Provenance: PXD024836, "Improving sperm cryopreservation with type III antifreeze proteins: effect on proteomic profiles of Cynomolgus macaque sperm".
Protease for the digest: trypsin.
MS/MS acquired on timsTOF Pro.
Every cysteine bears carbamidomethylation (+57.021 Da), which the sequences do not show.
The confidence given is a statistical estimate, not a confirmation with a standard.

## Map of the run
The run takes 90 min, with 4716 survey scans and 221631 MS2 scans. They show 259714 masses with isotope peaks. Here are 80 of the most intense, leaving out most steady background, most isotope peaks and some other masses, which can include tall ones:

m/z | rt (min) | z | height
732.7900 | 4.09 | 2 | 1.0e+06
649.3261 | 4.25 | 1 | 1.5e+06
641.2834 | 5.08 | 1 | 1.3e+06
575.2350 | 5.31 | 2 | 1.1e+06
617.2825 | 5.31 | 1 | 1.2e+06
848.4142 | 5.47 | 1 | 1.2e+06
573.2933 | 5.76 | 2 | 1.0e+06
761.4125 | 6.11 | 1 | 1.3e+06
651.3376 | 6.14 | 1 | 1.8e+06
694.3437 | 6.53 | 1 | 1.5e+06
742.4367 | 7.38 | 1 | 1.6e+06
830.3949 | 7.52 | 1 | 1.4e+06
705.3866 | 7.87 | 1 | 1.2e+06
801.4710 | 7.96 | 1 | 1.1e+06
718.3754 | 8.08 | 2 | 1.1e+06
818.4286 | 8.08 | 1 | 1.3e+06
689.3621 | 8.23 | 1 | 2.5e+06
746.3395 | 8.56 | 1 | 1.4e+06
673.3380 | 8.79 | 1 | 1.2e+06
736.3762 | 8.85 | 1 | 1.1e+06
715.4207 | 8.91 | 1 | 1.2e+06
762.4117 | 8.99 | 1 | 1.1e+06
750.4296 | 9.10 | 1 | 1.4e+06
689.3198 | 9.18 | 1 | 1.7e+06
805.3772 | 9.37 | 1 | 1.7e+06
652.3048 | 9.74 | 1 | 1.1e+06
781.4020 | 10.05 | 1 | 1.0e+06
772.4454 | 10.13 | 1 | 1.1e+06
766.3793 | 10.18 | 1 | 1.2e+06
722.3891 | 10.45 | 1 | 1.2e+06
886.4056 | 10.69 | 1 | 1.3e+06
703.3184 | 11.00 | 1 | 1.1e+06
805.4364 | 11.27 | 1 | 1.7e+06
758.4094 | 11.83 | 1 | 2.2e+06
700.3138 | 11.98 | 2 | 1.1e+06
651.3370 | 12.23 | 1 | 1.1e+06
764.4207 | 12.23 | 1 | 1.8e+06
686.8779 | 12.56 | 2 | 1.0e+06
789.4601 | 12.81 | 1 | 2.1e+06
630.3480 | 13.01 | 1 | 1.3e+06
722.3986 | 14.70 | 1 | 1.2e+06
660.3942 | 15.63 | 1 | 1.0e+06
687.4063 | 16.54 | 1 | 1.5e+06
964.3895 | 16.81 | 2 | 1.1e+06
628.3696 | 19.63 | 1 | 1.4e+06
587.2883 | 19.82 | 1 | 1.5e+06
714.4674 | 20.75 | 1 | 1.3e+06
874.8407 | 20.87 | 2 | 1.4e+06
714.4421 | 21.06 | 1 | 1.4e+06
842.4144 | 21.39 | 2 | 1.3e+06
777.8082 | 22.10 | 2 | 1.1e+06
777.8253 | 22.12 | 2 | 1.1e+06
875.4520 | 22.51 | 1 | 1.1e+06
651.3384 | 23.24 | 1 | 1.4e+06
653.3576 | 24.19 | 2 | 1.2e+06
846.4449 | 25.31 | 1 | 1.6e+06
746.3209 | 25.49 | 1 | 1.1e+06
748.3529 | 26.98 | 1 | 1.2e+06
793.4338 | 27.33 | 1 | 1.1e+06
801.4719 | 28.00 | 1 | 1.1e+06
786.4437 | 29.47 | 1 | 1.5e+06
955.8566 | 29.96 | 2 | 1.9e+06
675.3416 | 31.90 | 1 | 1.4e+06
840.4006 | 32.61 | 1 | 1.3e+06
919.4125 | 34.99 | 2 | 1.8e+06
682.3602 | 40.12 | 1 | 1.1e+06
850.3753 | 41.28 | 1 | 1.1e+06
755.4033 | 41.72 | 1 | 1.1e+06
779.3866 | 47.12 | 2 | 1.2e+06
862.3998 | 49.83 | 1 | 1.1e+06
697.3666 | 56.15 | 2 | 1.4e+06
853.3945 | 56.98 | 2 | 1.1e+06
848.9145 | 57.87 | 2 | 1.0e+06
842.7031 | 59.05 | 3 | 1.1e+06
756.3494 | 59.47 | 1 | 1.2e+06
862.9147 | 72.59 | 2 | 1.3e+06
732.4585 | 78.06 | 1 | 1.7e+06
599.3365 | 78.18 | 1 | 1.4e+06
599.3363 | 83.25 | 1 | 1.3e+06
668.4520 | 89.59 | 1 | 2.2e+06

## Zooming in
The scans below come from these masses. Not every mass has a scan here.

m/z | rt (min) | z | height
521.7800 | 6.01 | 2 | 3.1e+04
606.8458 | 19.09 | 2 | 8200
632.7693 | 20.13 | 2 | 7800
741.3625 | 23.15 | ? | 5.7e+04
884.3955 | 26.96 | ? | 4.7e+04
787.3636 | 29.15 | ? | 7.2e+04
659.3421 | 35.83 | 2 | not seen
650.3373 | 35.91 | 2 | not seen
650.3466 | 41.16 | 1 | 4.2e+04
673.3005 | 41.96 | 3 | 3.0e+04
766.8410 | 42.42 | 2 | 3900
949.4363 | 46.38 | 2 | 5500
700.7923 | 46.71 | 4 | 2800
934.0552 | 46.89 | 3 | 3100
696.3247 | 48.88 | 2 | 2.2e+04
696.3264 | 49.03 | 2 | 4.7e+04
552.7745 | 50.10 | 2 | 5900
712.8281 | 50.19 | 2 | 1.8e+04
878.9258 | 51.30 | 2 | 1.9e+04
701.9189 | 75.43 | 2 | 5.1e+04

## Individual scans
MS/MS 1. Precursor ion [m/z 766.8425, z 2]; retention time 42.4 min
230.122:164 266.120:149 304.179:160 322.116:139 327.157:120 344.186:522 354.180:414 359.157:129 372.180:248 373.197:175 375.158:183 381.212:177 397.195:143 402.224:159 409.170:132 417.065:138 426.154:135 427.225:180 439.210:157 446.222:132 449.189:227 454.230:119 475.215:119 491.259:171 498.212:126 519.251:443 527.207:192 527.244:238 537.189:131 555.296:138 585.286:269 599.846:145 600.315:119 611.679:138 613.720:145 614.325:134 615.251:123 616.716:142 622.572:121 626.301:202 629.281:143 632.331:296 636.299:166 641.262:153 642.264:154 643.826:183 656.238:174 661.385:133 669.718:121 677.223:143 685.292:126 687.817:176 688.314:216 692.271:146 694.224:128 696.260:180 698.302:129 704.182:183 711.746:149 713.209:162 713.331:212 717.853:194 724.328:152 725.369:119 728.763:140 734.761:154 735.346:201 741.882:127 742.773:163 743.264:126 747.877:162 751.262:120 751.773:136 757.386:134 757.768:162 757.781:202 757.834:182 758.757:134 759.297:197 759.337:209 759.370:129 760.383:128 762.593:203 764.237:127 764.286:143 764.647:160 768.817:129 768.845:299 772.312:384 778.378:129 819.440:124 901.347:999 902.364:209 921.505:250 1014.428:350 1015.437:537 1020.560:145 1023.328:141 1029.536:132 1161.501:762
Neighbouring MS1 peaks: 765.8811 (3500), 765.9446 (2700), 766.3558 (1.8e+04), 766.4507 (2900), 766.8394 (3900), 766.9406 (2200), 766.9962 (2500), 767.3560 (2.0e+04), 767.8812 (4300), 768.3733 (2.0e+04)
Annotation: 344.186 a5; 354.180 b5-H2O; 372.180 b5; 439.210 y3; 519.251 b6; 614.325 b7-H2O; 632.331 b7; 641.262 y5; 687.817 y12^2+; 688.314 y12^2+ M+1; 757.834 prec-H2O^2+; 772.312 y6; 901.347 y7; 1014.428 y8; 1161.501 y9
Shortlist:
  SAGGVFIEMDSYEK (0.90)

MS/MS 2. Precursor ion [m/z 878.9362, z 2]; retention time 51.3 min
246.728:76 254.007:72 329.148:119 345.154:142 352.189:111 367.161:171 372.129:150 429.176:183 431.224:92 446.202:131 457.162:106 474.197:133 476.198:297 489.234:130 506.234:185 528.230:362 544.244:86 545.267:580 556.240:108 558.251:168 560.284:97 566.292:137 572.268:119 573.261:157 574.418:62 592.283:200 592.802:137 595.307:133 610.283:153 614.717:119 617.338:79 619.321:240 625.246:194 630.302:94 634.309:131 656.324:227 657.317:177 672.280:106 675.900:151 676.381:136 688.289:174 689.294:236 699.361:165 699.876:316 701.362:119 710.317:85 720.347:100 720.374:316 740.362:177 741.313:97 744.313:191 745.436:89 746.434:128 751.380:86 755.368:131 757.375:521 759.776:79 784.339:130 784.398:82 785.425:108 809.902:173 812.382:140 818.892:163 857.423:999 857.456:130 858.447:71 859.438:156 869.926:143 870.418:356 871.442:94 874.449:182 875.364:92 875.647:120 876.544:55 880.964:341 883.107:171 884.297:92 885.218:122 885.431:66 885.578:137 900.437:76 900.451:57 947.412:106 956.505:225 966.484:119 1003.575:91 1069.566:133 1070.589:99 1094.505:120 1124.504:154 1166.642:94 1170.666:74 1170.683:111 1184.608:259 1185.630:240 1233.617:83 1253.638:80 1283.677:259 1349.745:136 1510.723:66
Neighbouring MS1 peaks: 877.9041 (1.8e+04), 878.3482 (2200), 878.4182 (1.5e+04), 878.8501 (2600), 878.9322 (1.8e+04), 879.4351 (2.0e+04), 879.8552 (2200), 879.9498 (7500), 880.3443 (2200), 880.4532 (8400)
Annotation: 446.202 a4; 474.197 b4; 506.234 y4; 545.267 a5; 556.240 b5-NH3; 573.261 b5; 592.802 y10^2+; 619.321 y5; 688.289 b6; 699.361 y12^2+; 720.374 y6; 755.368 b13^2+; 784.339 b7-NH3; 857.423 y7; 869.926 prec-H2O^2+; 870.418 prec-NH3^2+; 900.451 b8; 956.505 y8; 1069.566 y9; 1184.608 y10; 1233.617 b11-H2O; 1283.677 y11
Shortlist:
  MLDNVDLVHTLEETK (0.99)

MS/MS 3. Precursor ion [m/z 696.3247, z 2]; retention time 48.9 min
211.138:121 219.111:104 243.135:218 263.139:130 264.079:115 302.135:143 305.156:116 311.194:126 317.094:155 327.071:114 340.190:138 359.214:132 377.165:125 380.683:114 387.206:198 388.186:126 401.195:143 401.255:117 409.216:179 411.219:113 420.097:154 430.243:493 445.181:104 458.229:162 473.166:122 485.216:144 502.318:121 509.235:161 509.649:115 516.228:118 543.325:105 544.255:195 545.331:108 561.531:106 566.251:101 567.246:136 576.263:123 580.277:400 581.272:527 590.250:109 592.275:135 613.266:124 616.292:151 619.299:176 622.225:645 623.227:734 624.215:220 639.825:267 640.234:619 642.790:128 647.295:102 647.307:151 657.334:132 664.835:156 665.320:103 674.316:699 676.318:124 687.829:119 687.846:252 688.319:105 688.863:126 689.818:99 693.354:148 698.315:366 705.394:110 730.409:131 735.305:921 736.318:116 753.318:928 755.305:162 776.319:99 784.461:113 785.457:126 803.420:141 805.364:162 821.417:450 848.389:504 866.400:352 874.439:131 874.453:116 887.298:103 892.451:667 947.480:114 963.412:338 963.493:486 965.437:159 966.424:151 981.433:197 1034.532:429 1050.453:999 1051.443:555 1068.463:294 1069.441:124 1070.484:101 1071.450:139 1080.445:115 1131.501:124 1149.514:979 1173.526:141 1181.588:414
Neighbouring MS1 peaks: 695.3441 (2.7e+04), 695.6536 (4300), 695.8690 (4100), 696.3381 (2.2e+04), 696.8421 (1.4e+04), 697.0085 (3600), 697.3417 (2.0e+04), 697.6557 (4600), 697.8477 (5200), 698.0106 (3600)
Annotation: none
Shortlist: none found

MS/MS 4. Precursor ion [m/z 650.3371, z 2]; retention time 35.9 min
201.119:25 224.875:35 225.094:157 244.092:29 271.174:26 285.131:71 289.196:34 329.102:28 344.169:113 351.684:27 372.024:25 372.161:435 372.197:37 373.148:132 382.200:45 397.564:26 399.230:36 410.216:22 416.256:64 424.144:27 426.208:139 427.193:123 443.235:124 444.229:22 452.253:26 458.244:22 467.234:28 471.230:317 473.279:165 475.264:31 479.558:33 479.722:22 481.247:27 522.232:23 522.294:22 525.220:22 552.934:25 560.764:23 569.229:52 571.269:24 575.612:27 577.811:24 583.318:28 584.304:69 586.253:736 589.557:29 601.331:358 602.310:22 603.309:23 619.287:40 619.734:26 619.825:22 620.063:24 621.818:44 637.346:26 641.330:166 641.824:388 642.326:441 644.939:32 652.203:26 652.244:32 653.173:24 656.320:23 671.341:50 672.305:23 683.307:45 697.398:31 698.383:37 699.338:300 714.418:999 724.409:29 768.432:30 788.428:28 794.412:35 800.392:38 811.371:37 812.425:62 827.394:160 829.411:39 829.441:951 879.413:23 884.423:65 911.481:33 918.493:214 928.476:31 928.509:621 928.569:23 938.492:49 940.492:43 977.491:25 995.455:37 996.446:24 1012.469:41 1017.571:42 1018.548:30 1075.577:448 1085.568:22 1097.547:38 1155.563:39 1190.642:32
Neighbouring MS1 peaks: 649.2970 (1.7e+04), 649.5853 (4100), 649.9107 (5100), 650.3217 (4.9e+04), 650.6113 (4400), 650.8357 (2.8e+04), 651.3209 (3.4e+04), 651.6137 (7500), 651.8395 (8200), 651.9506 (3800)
Annotation: none
Shortlist: unidentified

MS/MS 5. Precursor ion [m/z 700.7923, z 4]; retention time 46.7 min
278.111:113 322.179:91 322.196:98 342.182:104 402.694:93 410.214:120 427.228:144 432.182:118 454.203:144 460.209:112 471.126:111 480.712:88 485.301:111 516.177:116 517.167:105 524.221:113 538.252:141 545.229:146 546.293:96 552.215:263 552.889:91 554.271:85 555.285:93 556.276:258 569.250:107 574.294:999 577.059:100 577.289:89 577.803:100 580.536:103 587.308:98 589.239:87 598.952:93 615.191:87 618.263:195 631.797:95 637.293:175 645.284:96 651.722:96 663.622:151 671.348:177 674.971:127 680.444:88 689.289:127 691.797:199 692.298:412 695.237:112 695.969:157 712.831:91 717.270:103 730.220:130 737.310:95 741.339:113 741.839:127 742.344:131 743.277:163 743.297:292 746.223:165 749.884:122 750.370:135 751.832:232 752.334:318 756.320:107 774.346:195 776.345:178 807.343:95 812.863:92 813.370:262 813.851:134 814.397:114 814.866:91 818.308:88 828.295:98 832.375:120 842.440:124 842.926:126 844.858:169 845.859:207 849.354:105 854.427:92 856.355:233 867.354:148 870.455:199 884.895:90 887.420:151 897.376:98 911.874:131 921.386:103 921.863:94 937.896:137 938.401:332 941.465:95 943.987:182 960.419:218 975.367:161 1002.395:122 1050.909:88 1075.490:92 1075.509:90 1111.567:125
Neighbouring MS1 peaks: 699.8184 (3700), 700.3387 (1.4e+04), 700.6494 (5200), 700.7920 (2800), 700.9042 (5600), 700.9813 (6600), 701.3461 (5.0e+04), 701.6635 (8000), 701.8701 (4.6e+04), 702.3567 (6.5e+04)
Annotation: 427.228 b5; 480.712 b9^2+; 538.252 y10^2+; 545.229 b10^2+; 556.276 b6-H2O; 574.294 b6; 618.263 y11^2+; 637.293 y6; 671.348 b7; 691.797 y12^2+; 741.339 y13^2+; 741.839 y13^2+ M+1; 742.344 y13^2+ M+2; 746.223 PCEEDD internal; 774.346 y7; 813.370 b8-H2O; 856.355 y15^2+; 887.420 y8; 911.874 y16-H2O^2+; 960.419 b9; 1075.509 y10
Shortlist:
  GGSKPFPCEEDDVFCGMLHCSGVSK (0.90)

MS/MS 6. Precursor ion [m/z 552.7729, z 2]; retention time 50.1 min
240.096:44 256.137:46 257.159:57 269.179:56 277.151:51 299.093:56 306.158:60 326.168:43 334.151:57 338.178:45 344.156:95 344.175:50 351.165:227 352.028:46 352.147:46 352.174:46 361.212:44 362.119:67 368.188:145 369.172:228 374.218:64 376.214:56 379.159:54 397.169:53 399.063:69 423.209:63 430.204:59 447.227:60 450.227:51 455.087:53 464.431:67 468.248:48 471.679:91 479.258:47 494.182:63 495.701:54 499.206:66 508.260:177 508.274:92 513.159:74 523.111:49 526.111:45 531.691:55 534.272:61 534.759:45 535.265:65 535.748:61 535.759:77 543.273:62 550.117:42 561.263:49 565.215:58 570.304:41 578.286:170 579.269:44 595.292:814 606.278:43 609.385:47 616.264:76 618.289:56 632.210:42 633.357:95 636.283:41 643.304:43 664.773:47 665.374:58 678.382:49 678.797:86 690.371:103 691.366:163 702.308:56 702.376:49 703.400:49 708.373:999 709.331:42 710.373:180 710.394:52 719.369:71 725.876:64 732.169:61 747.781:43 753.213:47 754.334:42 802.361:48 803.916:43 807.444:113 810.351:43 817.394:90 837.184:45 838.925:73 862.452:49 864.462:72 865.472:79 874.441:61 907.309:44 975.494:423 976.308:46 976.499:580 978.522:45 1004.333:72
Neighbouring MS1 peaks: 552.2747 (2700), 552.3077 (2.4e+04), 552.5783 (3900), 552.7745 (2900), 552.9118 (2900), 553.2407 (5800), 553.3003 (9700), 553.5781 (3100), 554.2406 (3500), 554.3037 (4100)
Annotation: 369.172 a4; 379.159 b4-H2O; 397.169 b4; 508.260 y3; 579.269 b6-H2O; 595.292 y4; 690.371 y5-H2O; 708.373 y5; 807.444 y6; 864.462 y7; 865.472 y7 M+1; 975.494 y8
Shortlist:
  EQ[-17.0265]GVLSFWR (0.70)

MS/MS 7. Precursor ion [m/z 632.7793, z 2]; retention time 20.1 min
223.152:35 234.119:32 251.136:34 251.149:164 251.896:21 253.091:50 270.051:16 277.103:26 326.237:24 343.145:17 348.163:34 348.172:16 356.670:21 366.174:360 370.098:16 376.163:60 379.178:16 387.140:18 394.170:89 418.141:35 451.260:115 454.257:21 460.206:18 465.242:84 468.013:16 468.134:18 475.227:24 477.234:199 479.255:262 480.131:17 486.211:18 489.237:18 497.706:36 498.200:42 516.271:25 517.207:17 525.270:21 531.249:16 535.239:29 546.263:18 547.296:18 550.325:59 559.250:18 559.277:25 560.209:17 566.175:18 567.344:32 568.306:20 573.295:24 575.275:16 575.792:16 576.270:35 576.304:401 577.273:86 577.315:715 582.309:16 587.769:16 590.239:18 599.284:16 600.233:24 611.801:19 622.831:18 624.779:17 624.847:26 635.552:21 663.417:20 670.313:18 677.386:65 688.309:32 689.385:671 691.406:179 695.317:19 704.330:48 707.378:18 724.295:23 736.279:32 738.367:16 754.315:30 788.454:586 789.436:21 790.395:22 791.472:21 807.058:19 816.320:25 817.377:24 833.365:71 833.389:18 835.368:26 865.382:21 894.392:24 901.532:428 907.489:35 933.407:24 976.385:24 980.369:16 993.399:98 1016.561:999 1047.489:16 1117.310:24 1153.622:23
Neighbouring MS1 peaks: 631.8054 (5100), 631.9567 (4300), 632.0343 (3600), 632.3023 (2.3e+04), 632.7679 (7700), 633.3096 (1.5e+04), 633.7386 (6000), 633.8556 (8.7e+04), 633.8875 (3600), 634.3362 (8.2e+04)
Annotation: 376.163 y3; 489.237 y4; 576.270 y5; 704.330 y6; 833.389 y7; 976.385 y8-NH3; 993.399 y8
Shortlist:
  TGICEQSLYGH (0.65)

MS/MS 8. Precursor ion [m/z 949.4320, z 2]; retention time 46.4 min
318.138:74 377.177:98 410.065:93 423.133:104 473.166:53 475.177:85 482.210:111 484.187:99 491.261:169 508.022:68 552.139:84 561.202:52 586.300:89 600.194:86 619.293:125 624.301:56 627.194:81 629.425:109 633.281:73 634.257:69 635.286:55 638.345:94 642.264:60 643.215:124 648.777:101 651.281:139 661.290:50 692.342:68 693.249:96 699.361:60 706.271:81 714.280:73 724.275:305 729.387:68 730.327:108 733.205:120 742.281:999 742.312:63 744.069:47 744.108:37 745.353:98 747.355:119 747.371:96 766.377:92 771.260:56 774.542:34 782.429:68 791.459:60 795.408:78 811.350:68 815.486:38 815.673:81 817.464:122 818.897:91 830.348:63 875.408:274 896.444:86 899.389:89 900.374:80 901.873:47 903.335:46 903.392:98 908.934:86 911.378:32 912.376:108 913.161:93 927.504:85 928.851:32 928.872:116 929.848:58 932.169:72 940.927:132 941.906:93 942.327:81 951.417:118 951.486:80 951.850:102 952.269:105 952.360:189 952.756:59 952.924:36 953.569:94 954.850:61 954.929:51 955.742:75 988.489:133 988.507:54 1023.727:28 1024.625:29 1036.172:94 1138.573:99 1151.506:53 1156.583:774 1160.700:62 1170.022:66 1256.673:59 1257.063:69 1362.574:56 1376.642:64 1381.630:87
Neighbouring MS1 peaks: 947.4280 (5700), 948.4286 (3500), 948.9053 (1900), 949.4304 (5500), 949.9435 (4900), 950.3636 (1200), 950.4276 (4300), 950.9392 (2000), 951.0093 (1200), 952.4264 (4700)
Annotation: 377.177 y3; 619.293 y5; 643.215 b5; 724.275 b6-H2O; 730.327 y6-NH3; 742.281 b6; 745.353 y13^2+; 747.371 y6; 818.897 y14^2+; 875.408 y7; 940.927 prec-NH3^2+; 988.507 y8; 1138.573 y10-H2O; 1151.506 b10; 1156.583 y10
Shortlist:
  TCFSM[+15.9949]VPALQQELDSR (0.99)

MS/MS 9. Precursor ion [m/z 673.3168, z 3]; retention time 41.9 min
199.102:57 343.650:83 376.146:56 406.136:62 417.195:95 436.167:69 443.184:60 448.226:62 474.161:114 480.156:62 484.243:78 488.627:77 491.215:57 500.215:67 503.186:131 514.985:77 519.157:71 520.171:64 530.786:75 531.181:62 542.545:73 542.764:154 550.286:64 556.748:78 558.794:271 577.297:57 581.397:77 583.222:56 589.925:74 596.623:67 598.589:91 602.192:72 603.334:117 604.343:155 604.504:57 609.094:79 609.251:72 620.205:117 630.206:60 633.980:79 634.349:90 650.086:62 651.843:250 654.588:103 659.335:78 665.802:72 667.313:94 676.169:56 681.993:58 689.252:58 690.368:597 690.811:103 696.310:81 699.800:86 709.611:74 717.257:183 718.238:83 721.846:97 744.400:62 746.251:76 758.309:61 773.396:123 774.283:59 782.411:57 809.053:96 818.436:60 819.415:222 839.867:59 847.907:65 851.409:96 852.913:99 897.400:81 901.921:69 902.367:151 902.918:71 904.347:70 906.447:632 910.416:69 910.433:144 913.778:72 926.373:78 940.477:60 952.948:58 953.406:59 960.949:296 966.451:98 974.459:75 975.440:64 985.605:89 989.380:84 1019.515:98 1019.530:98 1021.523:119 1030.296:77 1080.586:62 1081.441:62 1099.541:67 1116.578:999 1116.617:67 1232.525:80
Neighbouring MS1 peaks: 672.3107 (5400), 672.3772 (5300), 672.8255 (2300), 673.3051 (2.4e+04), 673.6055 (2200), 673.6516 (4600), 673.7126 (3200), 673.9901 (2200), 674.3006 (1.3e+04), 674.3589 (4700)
Annotation: 199.102 b2; 417.195 ISES internal; 443.184 b8-NH3^2+; 474.161 b4; 491.215 b9-H2O^2+; 500.215 b9^2+; 503.186 a5; 519.157 DCGW internal; 531.181 b5; 550.286 y10-NH3^2+; 556.748 b10^2+; 558.794 y10^2+; 603.334 y5; 667.313 prec-H2O^3+; 690.368 y6; 699.800 b13-NH3^2+; 717.257 b6; 744.400 y13^2+; 774.283 b7; 819.415 y7; 852.913 y15^2+; 901.921 y16-NH3^2+; 902.367 b8; 906.447 y8; 910.433 y16^2+; 960.949 y17^2+; 1019.530 y9; 1099.541 y10-NH3; 1116.578 y10
Shortlist:
  PTDCGWGKPISESLESVR (0.99)

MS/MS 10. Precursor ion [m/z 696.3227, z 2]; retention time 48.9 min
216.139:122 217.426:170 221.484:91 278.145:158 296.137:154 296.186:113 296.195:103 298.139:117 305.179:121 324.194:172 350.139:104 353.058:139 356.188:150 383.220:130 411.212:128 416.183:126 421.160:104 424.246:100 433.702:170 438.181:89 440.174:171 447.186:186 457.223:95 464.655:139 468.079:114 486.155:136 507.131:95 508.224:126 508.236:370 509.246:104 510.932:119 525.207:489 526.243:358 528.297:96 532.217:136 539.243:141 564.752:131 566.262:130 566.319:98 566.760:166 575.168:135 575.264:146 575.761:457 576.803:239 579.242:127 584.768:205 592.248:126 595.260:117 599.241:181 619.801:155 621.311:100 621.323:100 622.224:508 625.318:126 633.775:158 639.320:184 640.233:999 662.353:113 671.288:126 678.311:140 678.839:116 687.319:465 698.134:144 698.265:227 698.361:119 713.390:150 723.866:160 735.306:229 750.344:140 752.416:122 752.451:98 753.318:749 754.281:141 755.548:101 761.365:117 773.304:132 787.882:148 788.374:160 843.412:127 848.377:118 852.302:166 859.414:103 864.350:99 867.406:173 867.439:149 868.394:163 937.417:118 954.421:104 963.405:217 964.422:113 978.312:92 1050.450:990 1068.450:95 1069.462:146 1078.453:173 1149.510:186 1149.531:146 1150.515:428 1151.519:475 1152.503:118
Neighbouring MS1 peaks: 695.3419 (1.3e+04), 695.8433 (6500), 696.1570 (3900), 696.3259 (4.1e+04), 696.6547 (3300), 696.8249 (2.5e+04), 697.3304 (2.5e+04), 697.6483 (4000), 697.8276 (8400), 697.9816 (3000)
Annotation: 298.139 SD[-18.0106]L internal; 324.194 b3-H2O; 411.212 b4-H2O; 421.160 y3-NH3; 433.702 y7^2+; 438.181 y3; 508.236 b5-H2O; 525.207 y4; 526.243 b5; 566.262 y10-H2O^2+; 566.760 y10-NH3^2+; 575.264 y10^2+; 621.323 b6-H2O; 622.224 y5-H2O; 639.320 b6; 640.233 y5; 687.319 prec-H2O^2+; 735.306 y6-H2O; 752.416 b7; 753.318 y6; 848.377 y7-H2O; 867.439 b8; 963.405 y8; 1050.450 y9; 1149.531 y10
Shortlist:
  EIVSD[-18.0106]LIDSCMK (0.80)
  EIVS[-18.0106]DLIDSCMK (0.10)
Same sequence; the site is what is uncertain.

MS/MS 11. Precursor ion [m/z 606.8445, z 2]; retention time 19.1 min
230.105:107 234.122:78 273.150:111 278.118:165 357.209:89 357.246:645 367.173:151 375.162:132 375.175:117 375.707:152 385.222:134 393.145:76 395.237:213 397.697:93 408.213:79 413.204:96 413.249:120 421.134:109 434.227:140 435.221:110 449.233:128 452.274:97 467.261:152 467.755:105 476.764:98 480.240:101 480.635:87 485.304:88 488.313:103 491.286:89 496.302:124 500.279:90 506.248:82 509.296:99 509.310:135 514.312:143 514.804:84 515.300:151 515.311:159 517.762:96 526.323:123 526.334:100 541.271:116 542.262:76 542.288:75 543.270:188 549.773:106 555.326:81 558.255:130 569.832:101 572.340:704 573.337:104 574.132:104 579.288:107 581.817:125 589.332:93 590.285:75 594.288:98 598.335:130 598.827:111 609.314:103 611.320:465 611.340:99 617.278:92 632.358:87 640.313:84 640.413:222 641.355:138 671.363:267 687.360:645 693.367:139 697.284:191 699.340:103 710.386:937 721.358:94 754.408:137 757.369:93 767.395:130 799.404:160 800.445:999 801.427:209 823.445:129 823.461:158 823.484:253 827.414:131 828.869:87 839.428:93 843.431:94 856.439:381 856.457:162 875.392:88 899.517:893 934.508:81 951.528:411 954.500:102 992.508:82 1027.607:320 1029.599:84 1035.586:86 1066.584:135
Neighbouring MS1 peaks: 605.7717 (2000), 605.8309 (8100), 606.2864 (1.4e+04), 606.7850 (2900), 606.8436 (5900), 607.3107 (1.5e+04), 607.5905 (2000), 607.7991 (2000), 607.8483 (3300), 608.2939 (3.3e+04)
Annotation: 357.246 y3; 395.237 b4-H2O; 413.249 b4; 485.304 y5; 509.310 b5-NH3; 514.312 y10^2+; 526.334 b5; 569.832 y11-NH3^2+; 572.340 y6; 598.335 prec-NH3^2+; 641.355 b6; 687.360 y7; 710.386 b7-H2O; 767.395 b8-H2O; 800.445 y8; 839.428 b9-NH3; 856.457 b9; 899.517 y9; 1027.607 y10; 1066.584 b11
Shortlist:
  GQKVLDSGAPIK (0.99)

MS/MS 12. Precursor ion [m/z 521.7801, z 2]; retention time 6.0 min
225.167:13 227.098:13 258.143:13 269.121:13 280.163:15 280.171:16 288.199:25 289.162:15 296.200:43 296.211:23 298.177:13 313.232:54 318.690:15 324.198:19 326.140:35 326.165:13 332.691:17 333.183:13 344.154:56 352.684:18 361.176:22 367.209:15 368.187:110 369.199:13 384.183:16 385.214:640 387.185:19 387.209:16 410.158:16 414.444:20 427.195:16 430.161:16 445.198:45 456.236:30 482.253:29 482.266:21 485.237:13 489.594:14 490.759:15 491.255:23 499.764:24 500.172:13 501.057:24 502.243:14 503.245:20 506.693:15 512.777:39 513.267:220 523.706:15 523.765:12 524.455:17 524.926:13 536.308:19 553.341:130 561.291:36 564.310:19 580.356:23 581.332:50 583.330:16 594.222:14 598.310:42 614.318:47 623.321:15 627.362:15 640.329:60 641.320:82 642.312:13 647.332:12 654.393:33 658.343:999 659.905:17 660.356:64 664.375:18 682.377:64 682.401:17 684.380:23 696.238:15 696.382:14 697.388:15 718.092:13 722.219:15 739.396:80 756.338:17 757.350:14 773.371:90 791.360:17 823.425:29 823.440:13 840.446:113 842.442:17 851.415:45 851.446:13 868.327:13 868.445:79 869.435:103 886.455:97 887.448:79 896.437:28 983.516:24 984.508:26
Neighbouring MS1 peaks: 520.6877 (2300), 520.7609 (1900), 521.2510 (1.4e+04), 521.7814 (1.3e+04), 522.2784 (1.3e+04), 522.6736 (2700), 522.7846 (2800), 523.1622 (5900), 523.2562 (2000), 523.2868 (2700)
Annotation: 258.143 VTG internal; 326.165 IDP internal; 332.691 b6-H2O^2+; 333.183 b6-NH3^2+; 344.154 y3-NH3; 361.176 y3; 367.209 b3-H2O; 368.187 b3-NH3; 385.214 b3; 387.185 y7^2+; 445.198 y4-NH3; 482.266 b4; 512.777 prec-H2O^2+; 513.267 prec-NH3^2+; 553.341 a5; 561.291 y5; 564.310 b5-NH3; 581.332 b5; 640.329 y6-H2O; 641.320 y6-NH3; 658.343 y6; 664.375 b6-H2O; 682.377 b6; 739.396 b7; 756.338 y7-NH3; 773.371 y7; 840.446 a8; 851.415 b8-NH3; 868.445 b8; 869.435 y8-NH3; 886.455 y8
Shortlist:
  RIDPVTGER (0.99)

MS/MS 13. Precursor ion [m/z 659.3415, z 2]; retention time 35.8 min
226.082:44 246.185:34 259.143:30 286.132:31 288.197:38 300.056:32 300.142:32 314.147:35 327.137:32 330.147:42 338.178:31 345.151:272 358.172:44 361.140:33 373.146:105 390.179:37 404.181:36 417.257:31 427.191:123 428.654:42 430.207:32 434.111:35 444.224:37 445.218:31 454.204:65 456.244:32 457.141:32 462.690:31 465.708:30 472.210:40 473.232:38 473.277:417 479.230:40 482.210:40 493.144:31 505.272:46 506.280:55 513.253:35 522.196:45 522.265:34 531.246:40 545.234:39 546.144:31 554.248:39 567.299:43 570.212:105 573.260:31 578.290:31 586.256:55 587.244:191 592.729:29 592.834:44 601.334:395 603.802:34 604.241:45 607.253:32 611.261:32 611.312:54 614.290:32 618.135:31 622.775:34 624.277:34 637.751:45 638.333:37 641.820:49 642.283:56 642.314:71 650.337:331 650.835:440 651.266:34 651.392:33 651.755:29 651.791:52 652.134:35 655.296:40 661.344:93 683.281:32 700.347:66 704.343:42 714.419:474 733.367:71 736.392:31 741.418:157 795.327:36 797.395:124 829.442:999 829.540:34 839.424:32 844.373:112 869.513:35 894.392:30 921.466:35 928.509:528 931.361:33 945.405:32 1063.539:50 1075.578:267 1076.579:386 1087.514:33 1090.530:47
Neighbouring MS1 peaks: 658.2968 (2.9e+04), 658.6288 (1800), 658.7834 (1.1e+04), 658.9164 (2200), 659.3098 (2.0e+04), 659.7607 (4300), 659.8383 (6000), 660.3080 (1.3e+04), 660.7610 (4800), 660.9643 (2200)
Annotation: 226.082 b2-NH3; 288.197 y2; 373.146 b3-NH3; 456.244 y8-NH3^2+; 472.210 b4-NH3; 473.277 y4; 586.256 b5-H2O; 587.244 b5-NH3; 601.334 y5; 650.337 prec-H2O^2+; 650.835 prec-H2O^2+ M+1; 714.419 y6; 829.442 y7; 928.509 y8; 1075.578 y9
Shortlist:
  QNFVDLQGQLR (0.99)

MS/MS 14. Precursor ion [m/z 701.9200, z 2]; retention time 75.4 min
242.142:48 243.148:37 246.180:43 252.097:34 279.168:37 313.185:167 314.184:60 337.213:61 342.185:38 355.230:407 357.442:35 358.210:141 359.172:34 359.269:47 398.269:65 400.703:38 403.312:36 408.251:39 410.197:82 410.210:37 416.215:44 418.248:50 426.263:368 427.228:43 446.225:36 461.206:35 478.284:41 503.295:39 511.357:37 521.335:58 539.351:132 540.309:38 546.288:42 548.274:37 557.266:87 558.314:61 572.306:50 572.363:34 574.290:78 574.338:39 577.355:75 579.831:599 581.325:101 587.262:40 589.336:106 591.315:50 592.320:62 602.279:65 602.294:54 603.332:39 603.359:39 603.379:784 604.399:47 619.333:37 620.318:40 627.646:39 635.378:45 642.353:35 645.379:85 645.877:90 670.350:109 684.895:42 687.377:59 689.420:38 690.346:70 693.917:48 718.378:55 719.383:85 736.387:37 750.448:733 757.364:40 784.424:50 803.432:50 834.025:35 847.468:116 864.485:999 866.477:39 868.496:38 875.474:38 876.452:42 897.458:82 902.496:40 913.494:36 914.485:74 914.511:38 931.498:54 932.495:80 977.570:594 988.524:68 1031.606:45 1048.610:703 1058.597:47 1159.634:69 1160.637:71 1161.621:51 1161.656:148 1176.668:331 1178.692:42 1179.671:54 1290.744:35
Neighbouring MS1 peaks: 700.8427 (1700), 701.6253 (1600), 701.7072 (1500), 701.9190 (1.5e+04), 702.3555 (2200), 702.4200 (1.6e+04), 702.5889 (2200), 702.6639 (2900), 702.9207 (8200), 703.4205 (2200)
Annotation: 246.180 y2; 313.185 LQA internal; 355.230 b3; 358.210 PFL internal; 408.251 b4-H2O; 426.263 b4; 427.228 QAIN internal; 511.357 a5; 521.335 b5-H2O; 539.351 b5; 603.379 y5; 635.378 b6-H2O; 645.379 y11^2+; 645.877 y11^2+ M+1; 750.448 y6; 847.468 y7-NH3; 864.485 y7; 977.570 y8; 1048.610 y9; 1159.634 y10-NH3; 1160.637 y10-NH3 M+1; 1176.668 y10
Shortlist:
  ILQAINFPFLVK (0.99)

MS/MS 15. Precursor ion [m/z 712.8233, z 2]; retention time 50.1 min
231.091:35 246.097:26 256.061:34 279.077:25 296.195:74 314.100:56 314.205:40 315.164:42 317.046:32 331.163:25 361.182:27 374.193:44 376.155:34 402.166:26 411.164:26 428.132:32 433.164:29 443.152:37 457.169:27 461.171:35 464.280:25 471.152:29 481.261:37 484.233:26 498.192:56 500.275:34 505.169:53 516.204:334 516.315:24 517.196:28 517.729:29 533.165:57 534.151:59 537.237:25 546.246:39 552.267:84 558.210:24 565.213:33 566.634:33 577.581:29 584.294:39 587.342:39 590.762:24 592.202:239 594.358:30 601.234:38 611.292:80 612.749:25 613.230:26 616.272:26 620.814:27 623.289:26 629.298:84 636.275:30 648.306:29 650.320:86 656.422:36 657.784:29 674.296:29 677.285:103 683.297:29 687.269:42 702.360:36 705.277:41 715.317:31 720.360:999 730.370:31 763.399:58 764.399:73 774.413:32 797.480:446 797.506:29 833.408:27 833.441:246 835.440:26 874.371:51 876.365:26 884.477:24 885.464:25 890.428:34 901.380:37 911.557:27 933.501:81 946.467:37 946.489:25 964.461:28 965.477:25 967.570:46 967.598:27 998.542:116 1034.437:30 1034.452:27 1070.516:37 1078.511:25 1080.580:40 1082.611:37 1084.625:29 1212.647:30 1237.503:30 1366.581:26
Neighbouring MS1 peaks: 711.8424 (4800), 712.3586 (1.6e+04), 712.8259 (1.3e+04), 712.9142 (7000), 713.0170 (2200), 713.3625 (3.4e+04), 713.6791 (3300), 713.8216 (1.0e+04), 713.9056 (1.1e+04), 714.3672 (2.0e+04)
Annotation: 314.100 b3; 443.152 b4-H2O; 461.171 b4; 552.267 y4; 592.202 b5; 677.285 a6; 687.269 b6-H2O; 702.360 y6-H2O; 705.277 b6; 720.360 y6; 833.441 y7; 946.489 y8-H2O
Shortlist:
  S[-18.0106]EDFMLPAYVDR (0.15)
  SE[-18.0106]DFMLPAYVDR (0.10)
  SED[-18.0106]FMLPAYVDR (0.10)
Same sequence; the site is what is uncertain.

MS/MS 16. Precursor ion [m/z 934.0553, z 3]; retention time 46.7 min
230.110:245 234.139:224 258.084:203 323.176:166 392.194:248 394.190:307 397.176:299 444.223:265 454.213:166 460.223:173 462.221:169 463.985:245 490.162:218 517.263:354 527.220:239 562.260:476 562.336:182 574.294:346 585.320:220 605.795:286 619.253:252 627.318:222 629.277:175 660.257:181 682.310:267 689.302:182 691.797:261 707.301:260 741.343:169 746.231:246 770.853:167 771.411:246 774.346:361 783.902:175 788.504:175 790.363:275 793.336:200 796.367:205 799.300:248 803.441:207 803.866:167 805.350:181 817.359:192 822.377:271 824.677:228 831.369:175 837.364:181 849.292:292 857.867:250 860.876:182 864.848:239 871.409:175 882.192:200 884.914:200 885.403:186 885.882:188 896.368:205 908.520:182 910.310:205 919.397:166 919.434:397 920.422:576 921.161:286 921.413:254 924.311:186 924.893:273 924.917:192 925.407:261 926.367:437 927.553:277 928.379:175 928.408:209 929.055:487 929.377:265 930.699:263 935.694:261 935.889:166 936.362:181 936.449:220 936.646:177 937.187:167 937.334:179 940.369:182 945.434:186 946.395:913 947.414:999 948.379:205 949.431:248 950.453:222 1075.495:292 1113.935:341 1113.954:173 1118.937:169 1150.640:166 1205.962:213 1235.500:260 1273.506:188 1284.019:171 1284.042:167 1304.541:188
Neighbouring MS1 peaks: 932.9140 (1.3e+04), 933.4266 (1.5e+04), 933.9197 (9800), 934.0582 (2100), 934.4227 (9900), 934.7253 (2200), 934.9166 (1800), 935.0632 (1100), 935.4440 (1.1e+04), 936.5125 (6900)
The same neutral mass as scan 5, in a different charge state and at about the same time. The peaks in common include that scan's b6, y7, y10, y12^2+ and y13^2+.
Annotation: 234.139 y2; 444.223 y8^2+; 574.294 b6; 660.257 b12^2+; 691.797 y12^2+; 741.343 y13^2+; 774.346 y7; 831.369 b8; 928.379 prec-NH3^3+; 948.379 b17-H2O^2+; 1075.495 y10; 1113.954 y19^2+; 1205.962 b21^2+; 1235.500 y11; 1284.019 b23^2+
Shortlist:
  GGSKPFPCEEDDVFCGMLHCSGVSK (0.90)

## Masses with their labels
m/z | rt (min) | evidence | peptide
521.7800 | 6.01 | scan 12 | RIDPVTGER
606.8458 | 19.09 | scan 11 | GQKVLDSGAPIK
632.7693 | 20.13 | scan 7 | TGICEQSLYGH (uncertain)
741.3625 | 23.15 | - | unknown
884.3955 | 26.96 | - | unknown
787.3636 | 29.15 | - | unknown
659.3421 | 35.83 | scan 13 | QNFVDLQGQLR
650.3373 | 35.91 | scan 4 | unknown
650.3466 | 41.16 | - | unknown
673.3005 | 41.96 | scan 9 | PTDCGWGKPISESLESVR
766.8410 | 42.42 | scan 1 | SAGGVFIEMDSYEK
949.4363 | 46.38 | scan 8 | TCFSM[+15.9949]VPALQQELDSR
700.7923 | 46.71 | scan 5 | GGSKPFPCEEDDVFCGMLHCSGVSK
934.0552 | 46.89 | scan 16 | GGSKPFPCEEDDVFCGMLHCSGVSK
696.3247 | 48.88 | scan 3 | unknown
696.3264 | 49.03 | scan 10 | EIVSD[-18.0106]LIDSCMK (site uncertain)
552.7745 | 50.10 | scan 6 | EQ[-17.0265]GVLSFWR (uncertain)
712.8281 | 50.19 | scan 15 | S[-18.0106]EDFMLPAYVDR (only a guess)
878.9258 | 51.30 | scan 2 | MLDNVDLVHTLEETK
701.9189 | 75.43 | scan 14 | ILQAINFPFLVK